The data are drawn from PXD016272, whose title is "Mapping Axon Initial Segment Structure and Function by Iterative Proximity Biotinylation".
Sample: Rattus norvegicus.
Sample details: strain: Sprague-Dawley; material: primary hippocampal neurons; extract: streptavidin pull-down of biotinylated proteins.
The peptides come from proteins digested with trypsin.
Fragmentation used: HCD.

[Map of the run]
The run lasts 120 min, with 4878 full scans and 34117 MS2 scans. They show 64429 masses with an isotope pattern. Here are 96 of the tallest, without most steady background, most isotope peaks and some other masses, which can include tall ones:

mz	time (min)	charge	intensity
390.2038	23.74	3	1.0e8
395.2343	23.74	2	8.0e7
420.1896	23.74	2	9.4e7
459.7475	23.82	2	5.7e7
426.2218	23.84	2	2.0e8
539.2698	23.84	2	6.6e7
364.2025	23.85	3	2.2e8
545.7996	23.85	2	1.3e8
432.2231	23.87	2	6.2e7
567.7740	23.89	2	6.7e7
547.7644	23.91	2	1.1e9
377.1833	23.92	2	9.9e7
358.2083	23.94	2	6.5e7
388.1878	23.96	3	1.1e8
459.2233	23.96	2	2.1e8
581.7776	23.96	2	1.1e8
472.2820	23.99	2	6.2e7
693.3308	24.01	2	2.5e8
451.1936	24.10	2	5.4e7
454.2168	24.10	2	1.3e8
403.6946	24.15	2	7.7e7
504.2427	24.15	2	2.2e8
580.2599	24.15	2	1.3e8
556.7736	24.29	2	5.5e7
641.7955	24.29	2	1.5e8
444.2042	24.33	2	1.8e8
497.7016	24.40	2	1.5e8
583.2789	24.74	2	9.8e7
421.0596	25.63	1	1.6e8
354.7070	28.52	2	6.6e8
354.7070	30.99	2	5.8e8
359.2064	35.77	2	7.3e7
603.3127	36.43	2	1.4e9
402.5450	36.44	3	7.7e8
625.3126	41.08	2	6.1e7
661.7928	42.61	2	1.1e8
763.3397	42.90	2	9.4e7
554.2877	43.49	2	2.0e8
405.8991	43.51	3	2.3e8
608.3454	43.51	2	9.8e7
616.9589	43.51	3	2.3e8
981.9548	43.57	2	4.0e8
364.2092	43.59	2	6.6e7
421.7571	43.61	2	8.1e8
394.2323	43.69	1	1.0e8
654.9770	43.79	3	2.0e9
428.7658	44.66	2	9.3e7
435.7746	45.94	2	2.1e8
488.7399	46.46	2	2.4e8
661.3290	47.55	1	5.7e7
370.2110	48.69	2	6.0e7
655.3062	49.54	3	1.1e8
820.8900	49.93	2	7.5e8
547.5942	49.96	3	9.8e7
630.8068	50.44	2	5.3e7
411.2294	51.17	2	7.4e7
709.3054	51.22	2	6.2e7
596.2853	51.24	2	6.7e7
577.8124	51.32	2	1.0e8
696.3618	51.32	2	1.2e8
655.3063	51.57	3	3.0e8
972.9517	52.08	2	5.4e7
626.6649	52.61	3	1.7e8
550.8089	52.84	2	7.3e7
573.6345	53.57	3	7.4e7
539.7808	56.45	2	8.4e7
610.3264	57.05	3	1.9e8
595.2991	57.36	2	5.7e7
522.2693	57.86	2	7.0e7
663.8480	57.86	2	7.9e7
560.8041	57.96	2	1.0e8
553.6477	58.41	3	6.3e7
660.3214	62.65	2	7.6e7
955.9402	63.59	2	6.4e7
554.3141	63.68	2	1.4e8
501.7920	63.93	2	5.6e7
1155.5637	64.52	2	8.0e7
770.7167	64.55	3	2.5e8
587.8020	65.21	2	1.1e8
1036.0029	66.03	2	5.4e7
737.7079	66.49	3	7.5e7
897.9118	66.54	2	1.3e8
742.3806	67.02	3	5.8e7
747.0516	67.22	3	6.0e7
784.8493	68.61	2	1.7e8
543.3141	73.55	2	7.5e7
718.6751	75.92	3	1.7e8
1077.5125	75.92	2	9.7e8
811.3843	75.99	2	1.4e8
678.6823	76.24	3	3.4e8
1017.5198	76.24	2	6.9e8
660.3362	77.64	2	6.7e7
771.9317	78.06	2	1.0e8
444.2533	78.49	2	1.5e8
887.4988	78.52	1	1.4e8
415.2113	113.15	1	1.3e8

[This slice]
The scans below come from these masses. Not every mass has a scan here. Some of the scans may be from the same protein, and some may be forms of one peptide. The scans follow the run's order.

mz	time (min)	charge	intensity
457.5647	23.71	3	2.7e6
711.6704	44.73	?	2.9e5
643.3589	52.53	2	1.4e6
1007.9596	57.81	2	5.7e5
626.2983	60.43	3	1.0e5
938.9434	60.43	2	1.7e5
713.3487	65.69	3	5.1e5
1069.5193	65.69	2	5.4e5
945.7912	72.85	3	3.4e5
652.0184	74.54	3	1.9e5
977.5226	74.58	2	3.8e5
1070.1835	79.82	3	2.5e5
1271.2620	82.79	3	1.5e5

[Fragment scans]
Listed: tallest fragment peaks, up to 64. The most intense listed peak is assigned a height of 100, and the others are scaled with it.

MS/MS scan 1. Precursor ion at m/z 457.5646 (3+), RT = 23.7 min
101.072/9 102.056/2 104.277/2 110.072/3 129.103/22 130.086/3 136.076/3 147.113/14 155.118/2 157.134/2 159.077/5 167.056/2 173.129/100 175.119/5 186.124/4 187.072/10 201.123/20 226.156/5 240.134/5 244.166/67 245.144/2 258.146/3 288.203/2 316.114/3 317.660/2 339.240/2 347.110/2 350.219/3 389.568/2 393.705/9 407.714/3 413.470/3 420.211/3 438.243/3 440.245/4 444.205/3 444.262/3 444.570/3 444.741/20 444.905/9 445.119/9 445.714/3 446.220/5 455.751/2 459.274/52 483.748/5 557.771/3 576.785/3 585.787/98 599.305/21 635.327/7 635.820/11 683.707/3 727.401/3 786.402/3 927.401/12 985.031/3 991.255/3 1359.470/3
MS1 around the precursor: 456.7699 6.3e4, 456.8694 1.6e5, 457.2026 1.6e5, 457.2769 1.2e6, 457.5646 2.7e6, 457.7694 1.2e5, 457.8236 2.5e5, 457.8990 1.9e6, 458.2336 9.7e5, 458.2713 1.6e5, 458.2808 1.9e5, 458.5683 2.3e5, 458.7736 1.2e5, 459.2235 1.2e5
Matched peaks:
173.129	a2
585.787	y10 2+
244.166	y2
129.103	y1-H2O
599.305	y5
201.123	b2
147.113	y1
187.072	internal-GE
101.072	imm. Q
635.327	y11 2+
483.748	y8-H2O 2+
226.156	y2-H2O
240.134	b3-H2O
159.077	internal-GE-CO
727.401	y6
316.114	internal-GEE
258.146	b3
576.785	y10-H2O 2+
130.086	y1-NH3
102.056	imm. E
Proposed sequence: TVGEEQKPEEPK
Assignment confidence: near certain, 99%
Protein: A-kinase anchor protein 12 (Akap12, Q5QD51)

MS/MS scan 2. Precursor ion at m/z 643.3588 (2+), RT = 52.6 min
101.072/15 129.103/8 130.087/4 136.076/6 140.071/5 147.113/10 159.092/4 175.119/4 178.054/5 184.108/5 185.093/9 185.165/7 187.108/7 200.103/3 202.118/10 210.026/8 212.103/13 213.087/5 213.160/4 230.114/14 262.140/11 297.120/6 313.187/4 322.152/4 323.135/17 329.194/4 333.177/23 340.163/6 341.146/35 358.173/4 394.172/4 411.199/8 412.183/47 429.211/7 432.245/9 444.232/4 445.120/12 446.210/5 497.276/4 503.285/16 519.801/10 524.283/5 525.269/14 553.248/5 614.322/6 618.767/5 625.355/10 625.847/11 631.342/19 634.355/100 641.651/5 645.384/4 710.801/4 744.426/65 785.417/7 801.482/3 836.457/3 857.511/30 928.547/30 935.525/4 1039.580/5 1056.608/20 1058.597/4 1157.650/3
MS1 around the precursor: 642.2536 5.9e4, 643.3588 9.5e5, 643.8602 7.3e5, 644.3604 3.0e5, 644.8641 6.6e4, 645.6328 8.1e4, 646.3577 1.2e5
Matched peaks:
634.355	precursor-H2O 2+
744.426	y7
412.183	b4-NH3
341.146	b3-NH3
857.511	y8
928.547	y9
333.177	y3
1056.608	y10
631.342	y6
503.285	y5
101.072	a1
230.114	b2
525.269	b5-NH3
212.103	b2-H2O
262.140	y2
147.113	y1
202.118	a2
519.801	y10-H2O 2+
432.245	y4
411.199	b4-H2O
129.103	y1-H2O
429.211	b4
340.163	b3-H2O
213.087	b2-NH3
524.283	b5-H2O
1039.580	y10-NH3
935.525	b9-H2O
130.087	y1-NH3
313.187	internal-QAI
358.173	b3
200.103	internal-QA
836.457	b8-H2O
1157.650	y11
Proposed sequence: QTQAILQAVADK
Assignment confidence: near certain, 99%
Protein: A-kinase anchor protein 12 (Akap12, Q5QD51)

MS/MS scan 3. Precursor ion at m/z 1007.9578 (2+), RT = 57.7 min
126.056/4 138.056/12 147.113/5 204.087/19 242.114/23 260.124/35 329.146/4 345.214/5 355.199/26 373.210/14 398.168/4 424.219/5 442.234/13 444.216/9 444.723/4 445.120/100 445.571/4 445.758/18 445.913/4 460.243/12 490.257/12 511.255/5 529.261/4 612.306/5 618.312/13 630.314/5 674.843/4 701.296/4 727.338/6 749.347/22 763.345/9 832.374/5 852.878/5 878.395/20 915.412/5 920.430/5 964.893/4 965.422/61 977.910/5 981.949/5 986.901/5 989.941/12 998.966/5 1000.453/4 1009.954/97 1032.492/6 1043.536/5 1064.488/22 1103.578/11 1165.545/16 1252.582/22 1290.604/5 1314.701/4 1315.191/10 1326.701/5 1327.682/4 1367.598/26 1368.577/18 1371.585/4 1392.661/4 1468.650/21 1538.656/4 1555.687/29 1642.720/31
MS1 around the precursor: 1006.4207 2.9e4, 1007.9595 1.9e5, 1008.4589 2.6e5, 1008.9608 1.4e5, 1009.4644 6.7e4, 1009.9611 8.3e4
Matched peaks:
965.422	y8
260.124	b3
1642.720	y15
1555.687	y14
1367.598	y12
355.199	b4-H2O
242.114	b3-H2O
1064.488	y9
749.347	y6
1252.582	y11
1468.650	y13
878.395	y7
1165.545	y10
373.210	b4
618.312	y5
442.234	b5-H2O
460.243	b5
490.257	y4
763.345	b8
1032.492	b11-H2O
630.314	b7-H2O
998.966	precursor-H2O 2+
147.113	y1
345.214	a4
832.374	b9-H2O
529.261	b6-H2O
1538.656	y14-NH3
Proposed sequence: SATLSSTDSTVSEMQDEVK
Assignment confidence: near certain, 99%
Protein: A-kinase anchor protein 12 (Akap12, Q5QD51)

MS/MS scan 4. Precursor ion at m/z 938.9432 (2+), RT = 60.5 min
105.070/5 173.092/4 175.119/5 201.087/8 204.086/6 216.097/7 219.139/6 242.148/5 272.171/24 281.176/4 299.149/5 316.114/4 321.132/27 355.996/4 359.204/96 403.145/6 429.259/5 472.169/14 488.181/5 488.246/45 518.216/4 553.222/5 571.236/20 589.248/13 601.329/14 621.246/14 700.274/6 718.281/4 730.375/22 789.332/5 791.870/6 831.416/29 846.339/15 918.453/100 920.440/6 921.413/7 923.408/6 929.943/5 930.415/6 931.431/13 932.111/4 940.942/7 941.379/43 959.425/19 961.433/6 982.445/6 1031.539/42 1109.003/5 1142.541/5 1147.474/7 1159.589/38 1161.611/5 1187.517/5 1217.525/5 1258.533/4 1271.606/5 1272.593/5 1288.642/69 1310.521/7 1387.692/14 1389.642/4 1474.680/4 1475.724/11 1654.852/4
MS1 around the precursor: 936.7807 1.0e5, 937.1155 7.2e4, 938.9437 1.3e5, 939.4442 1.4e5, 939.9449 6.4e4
Matched peaks:
918.453	y8
359.204	y3
1288.642	y11
488.246	y4
1031.539	y9
1159.589	y10
831.416	y7
730.375	y6
571.236	b6-H2O
959.425	b9
846.339	b8
601.329	y5
1387.692	y12
472.169	b5-H2O
931.431	a9
589.248	b6
201.087	b2
930.415	precursor-NH3 2+
403.145	b4
700.274	b7-H2O
175.119	y1
929.943	precursor-H2O 2+
1271.606	y11-NH3
242.148	internal-QL
718.281	b7
1389.642	b13
1258.533	b12-H2O
173.092	a2
316.114	b3
Proposed sequence: AEDSSVEQLSTEIEPSR
Assignment confidence: near certain, 99%
Protein: A-kinase anchor protein 12 (Akap12, Q5QD51)

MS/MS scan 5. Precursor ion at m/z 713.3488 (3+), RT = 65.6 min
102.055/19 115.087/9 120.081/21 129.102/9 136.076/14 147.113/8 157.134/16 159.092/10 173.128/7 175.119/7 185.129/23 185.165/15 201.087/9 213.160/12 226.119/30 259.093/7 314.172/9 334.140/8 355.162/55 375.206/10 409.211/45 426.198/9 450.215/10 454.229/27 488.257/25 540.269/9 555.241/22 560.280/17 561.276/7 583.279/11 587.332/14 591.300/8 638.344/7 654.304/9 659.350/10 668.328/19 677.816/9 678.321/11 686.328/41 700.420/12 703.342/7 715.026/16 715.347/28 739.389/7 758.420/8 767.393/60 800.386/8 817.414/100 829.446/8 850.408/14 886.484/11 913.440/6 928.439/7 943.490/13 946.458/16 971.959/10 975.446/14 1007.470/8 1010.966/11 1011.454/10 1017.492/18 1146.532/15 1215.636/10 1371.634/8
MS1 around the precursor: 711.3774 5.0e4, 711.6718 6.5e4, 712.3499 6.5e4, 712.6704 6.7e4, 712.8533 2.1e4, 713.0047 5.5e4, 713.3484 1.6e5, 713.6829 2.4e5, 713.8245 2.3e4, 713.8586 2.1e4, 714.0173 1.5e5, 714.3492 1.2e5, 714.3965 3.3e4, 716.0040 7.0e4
Matched peaks:
817.414	y7
767.393	b7
355.162	internal-EPQ
409.211	y7 2+
686.328	y12 2+
454.229	internal-PQEV
185.129	b2
555.241	internal-PQEAE
668.328	b6
102.055	imm. E
1017.492	y9
946.458	y8
157.134	a2
1146.532	y10
678.321	y12-NH3 2+ isotope
314.172	b3
677.816	y12-NH3 2+
540.269	internal-PAEEL
129.102	y1-H2O
426.198	internal-AEPQ
147.113	y1
800.386	y14 2+
928.439	y8-H2O
Proposed sequence: LAEPQEVPQEAEPAEELMK
Assignment confidence: near certain, 99%
Protein: A-kinase anchor protein 12 (Akap12, Q5QD51)

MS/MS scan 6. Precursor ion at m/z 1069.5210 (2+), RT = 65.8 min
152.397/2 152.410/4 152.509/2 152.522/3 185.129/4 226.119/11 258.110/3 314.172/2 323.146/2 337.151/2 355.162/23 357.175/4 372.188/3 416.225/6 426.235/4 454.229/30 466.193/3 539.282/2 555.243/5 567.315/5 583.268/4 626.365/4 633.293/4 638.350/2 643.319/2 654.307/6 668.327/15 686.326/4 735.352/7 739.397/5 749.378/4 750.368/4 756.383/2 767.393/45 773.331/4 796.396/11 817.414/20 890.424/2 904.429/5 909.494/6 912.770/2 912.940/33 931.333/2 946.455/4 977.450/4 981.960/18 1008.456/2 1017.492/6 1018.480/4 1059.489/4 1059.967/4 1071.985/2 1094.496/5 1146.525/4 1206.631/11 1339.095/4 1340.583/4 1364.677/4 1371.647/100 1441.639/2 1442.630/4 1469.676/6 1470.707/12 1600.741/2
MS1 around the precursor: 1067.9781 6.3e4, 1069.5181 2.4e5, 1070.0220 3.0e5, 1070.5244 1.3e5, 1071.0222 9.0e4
The same neutral mass as scan 5, at another charge and at about the same time. Shared peaks include that scan's b3, b6, b7, y7, y8, y9, y10 and y12 2+.
Matched peaks:
1371.647	y12
767.393	b7
912.940	y16 2+
454.229	internal-PQEV
355.162	internal-EPQ
817.414	y7
668.327	b6
1470.707	y13
226.119	internal-PQ
1017.492	y9
739.397	a7
555.243	internal-PQEAE
904.429	y16-NH3 2+
750.368	b7-NH3
977.450	y17 2+
946.455	y8
1146.525	y10
185.129	b2
749.378	b7-H2O
357.175	internal-QEV
686.326	y12 2+
258.110	internal-QE
539.282	b5
314.172	b3
337.151	internal-EPQ-H2O
1600.741	b15-H2O
Proposed sequence: LAEPQEVPQEAEPAEELMK
Assignment confidence: near certain, 99%
Protein: A-kinase anchor protein 12 (Akap12, Q5QD51)

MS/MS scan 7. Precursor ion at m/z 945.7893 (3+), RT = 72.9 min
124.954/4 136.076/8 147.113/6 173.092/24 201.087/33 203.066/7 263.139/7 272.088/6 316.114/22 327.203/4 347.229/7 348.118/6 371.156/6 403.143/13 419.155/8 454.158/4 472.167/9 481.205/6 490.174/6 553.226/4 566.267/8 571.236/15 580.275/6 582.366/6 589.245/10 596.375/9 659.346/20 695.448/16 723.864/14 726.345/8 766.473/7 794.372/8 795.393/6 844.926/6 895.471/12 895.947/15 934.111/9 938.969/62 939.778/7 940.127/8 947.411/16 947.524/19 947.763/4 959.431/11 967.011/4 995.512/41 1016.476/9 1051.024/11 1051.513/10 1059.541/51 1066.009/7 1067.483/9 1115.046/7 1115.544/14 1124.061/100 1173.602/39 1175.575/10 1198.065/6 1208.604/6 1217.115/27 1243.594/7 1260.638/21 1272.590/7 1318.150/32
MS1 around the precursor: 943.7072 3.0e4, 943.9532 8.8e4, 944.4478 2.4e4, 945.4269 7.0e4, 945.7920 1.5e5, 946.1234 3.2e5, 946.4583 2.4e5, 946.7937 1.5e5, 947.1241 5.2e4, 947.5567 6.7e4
Compared with scan 4, the neutral mass is about 958.47 Da heavier. Shared peaks include scan 4's b2, b3, b4, b6 and b9.
Matched peaks:
1124.061	y19 2+
938.969	y16 2+
1059.541	y18 2+
995.512	y17 2+
1173.602	y20 2+
201.087	b2
1318.150	y23 2+
1217.115	y21 2+
173.092	a2
316.114	b3
1260.638	y22 2+
659.346	y11 2+
571.236	b6-H2O
723.864	y12 2+
1115.544	y19-NH3 2+
403.143	b4
1051.024	y18-NH3 2+
959.431	b9
589.245	b6
472.167	b5-H2O
203.066	internal-DS
1115.046	y19-H2O 2+
939.778	precursor-H2O 3+
347.229	y3
844.926	y14 2+
1208.604	y21-NH3 2+
147.113	y1
490.174	b5
Proposed sequence: AEDSSVEQLSTEIEPSREESWVSIK
Assignment confidence: near certain, 99%
Protein: A-kinase anchor protein 12 (Akap12, Q5QD51)

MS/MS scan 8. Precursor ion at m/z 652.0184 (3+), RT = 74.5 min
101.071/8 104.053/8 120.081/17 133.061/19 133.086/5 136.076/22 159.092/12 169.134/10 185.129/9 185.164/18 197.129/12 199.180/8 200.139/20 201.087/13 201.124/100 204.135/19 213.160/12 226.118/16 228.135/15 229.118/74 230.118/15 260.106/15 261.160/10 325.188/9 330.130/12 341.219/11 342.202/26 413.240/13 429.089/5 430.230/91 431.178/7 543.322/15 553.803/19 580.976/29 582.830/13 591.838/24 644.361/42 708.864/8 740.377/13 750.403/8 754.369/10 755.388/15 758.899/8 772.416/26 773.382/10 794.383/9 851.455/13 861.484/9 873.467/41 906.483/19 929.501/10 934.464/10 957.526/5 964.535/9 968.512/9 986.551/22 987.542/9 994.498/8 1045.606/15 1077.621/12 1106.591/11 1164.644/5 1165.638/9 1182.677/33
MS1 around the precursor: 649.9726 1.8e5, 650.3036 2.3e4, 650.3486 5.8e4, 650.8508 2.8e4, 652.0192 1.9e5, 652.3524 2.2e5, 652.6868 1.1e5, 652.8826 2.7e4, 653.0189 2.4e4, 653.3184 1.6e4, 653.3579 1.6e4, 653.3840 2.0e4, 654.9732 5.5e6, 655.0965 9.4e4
Matched peaks:
201.124	a2
430.230	y4
229.118	b2
644.361	y6
873.467	y8
1182.677	y11
342.202	b3
772.416	y7
591.838	y11 2+
986.551	y9
204.135	y2
185.164	internal-VL-CO
755.388	y7-NH3
413.240	b4
582.830	y11-H2O 2+
201.087	internal-AE
197.129	internal-PV
213.160	internal-VL
330.130	internal-AEE
169.134	internal-PV-CO
754.369	b7-H2O
1165.638	y11-NH3
185.129	internal-IA
101.071	imm. Q
431.178	internal-AEET
Proposed sequence: DIIAEETPVLTQTLPEGK
Assignment confidence: near certain, 99%
Protein: A-kinase anchor protein 12 (Akap12, Q5QD51)

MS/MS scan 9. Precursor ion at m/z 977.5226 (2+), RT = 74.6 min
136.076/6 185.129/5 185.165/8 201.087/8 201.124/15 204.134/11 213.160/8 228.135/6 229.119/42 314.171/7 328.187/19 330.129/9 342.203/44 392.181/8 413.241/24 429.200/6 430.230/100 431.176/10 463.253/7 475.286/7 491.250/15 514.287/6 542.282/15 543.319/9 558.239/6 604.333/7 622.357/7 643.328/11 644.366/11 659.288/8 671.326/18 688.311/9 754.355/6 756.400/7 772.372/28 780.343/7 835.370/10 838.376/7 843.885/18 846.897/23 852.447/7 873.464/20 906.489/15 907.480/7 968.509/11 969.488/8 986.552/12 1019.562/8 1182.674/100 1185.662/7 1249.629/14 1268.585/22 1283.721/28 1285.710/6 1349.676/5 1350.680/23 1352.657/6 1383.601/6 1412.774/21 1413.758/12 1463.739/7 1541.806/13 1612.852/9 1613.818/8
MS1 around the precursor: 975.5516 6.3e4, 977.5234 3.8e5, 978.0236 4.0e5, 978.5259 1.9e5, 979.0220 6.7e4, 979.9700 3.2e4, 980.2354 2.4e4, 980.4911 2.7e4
Same neutral mass as scan 8, in a different charge state and at about the same time. The peaks in common include that scan's b3, b4, y2, y4, y6, y8, y9 and y11.
Matched peaks:
430.230	y4
1182.674	y11
342.203	b3
229.119	b2
772.372	b7
1283.721	y12
413.241	b4
1412.774	y13
873.464	y8
671.326	b6
201.124	a2
542.282	b5
1541.806	y14
986.552	y9
204.134	y2
644.366	y6
643.328	a6
431.176	internal-AEET
543.319	y5
1612.852	y15
330.129	internal-AEE
201.087	internal-AE
185.165	internal-VL-CO
213.160	internal-VL
314.171	internal-IAE
514.287	a5
185.129	internal-IA
Proposed sequence: DIIAEETPVLTQTLPEGK
Assignment confidence: near certain, 99%
Protein: A-kinase anchor protein 12 (Akap12, Q5QD51)

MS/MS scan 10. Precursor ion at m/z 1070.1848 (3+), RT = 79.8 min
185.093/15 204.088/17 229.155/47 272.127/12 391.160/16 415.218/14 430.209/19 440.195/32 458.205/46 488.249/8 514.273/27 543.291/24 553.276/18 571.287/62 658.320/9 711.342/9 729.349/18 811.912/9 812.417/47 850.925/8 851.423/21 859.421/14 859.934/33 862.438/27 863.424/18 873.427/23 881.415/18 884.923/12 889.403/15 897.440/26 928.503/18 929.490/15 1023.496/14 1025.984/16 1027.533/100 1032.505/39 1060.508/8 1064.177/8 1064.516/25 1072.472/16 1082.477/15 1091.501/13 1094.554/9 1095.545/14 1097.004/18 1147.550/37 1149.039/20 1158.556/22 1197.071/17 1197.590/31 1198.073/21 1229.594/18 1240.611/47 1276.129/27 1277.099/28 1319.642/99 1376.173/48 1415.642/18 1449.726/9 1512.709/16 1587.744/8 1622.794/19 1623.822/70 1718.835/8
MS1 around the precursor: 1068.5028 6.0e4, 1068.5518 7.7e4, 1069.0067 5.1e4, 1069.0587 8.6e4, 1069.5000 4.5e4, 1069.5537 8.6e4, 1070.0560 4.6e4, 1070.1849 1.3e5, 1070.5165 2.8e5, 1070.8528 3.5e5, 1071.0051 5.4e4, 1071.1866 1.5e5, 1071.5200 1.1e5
Matched peaks:
1027.533	y9
1319.642	y25 2+
571.287	b5
1376.173	y26 2+
1240.611	y23 2+
458.205	b4
1032.505	y19 2+
1147.550	y21 2+
440.195	b4-H2O
1276.129	y24 2+
514.273	y9 2+
897.440	b17 2+
1064.516	precursor-NH3 3+
543.291	a5
1158.556	y10
430.209	a4
729.349	b7
553.276	b5-H2O
1097.004	y20 2+
1229.594	y11
1197.071	y22 2+
1025.984	b20 2+
1512.709	y28 2+
185.093	b2
1023.496	y19-H2O 2+
1091.501	b21 2+
272.127	b3
658.320	b6
711.342	b7-H2O
1587.744	y15
1064.177	precursor-H2O 3+
Proposed sequence: SPSWISASVTEPLEHTAGEAMPPVEEVTEK
Assignment confidence: near certain, 99%
Protein: A-kinase anchor protein 12 (Akap12, Q5QD51)

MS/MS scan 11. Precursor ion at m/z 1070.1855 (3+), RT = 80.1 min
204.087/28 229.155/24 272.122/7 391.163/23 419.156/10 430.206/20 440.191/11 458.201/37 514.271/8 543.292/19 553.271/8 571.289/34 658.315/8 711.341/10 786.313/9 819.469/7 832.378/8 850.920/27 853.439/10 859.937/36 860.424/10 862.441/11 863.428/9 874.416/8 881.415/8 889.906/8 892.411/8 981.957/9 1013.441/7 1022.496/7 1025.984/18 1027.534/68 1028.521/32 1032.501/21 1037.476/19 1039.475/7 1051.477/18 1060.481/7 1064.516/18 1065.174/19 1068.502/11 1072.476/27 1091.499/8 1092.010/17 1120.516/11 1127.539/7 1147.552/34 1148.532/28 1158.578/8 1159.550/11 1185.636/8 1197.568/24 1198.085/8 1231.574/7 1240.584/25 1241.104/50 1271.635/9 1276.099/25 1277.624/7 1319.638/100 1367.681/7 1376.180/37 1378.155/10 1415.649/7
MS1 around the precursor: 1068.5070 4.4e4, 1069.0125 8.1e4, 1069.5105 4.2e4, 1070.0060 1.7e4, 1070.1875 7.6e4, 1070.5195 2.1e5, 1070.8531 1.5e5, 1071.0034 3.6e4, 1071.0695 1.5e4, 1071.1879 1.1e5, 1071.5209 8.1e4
Same precursor as scan 10 and at about the same time. Shared peaks include that scan's y9, y9 2+, y10, y19 2+, y21 2+, y23 2+, y25 2+ and y26 2+.
Matched peaks:
1319.638	y25 2+
1027.534	y9
1376.180	y26 2+
458.201	b4
1147.552	y21 2+
571.289	b5
1240.584	y23 2+
1276.099	y24 2+
1032.501	y19 2+
430.206	a4
543.292	a5
1064.516	precursor-NH3 3+
1025.984	b20 2+
1092.010	b21 2+ isotope
440.191	b4-H2O
711.341	b7-H2O
1091.499	b21 2+
514.271	y9 2+
1158.578	y10
553.271	b5-H2O
658.315	b6
1367.681	y26-NH3 2+
272.122	b3
1231.574	y23-H2O 2+
1415.649	y13
1127.539	b11-H2O
Proposed sequence: SPSWISASVTEPLEHTAGEAMPPVEEVTEK
Assignment confidence: very likely, 90%
Protein: A-kinase anchor protein 12 (Akap12, Q5QD51)

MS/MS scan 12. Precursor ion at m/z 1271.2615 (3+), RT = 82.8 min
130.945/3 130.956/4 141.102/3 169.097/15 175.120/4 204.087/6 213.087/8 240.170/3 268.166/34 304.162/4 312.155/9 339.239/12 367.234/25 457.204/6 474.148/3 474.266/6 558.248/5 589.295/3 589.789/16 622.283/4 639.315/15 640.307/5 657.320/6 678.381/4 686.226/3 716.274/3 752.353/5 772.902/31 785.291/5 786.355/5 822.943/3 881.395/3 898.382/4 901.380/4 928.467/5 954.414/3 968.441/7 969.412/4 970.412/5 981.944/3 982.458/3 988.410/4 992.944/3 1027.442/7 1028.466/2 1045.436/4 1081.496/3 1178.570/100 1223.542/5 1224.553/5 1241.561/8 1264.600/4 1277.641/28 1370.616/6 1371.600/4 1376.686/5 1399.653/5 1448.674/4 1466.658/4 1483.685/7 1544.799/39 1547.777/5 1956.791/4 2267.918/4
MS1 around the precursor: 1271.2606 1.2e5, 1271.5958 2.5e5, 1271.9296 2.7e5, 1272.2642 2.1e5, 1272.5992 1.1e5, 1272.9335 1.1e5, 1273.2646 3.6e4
Matched peaks:
1178.570	y10
1544.799	y14
268.166	internal-VPA
772.902	y14 2+
1277.641	y11
367.234	internal-VPAV
589.789	y10 2+
639.315	y11 2+
169.097	internal-PA
312.155	internal-PDV
213.087	internal-DP
1241.561	b12
1483.685	b14
1027.442	b10-H2O
968.441	y8
657.320	b6
457.204	b4
474.266	y4
1370.616	b13
1224.553	b12-NH3
786.355	b7
1376.686	y12
1223.542	b12-H2O
558.248	b5
752.353	y6
928.467	y17 2+
970.412	b9-H2O
901.380	b8
1045.436	b10
304.162	y2
1466.658	b14-NH3
175.120	y1
988.410	b9
881.395	y7
1081.496	y9
474.148	internal-NEDD
141.102	internal-PA-CO
589.295	y5
Proposed sequence: QEQATVEDSGPVEINEDDPDVPAVVPLSEYDAVER
Assignment confidence: near certain, 99%
Protein: A-kinase anchor protein 12 (Akap12, Q5QD51)

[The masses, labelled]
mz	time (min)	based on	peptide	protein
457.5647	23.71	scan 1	TVGEEQKPEEPK	Akap12
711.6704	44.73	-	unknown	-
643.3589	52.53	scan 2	QTQAILQAVADK	Akap12
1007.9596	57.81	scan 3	SATLSSTDSTVSEMQDEVK	Akap12
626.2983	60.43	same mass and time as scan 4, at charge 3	AEDSSVEQLSTEIEPSR	Akap12
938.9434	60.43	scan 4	AEDSSVEQLSTEIEPSR	Akap12
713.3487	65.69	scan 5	LAEPQEVPQEAEPAEELMK	Akap12
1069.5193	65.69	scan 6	LAEPQEVPQEAEPAEELMK	Akap12
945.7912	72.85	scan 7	AEDSSVEQLSTEIEPSREESWVSIK	Akap12
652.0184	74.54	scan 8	DIIAEETPVLTQTLPEGK	Akap12
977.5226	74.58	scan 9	DIIAEETPVLTQTLPEGK	Akap12
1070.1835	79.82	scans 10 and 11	SPSWISASVTEPLEHTAGEAMPPVEEVTEK	Akap12
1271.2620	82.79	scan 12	QEQATVEDSGPVEINEDDPDVPAVVPLSEYDAVER	Akap12

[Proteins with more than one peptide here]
- Scans 1, 2, 3, 4, 5, 6, 7, 8, 9, 10, 11 and 12: 9 peptides of A-kinase anchor protein 12 (Akap12, Q5QD51). These scans cover residues 433-451, 627-657, 767-791, 806-840, 890-937 and 1017-1028 of its 1687 residues.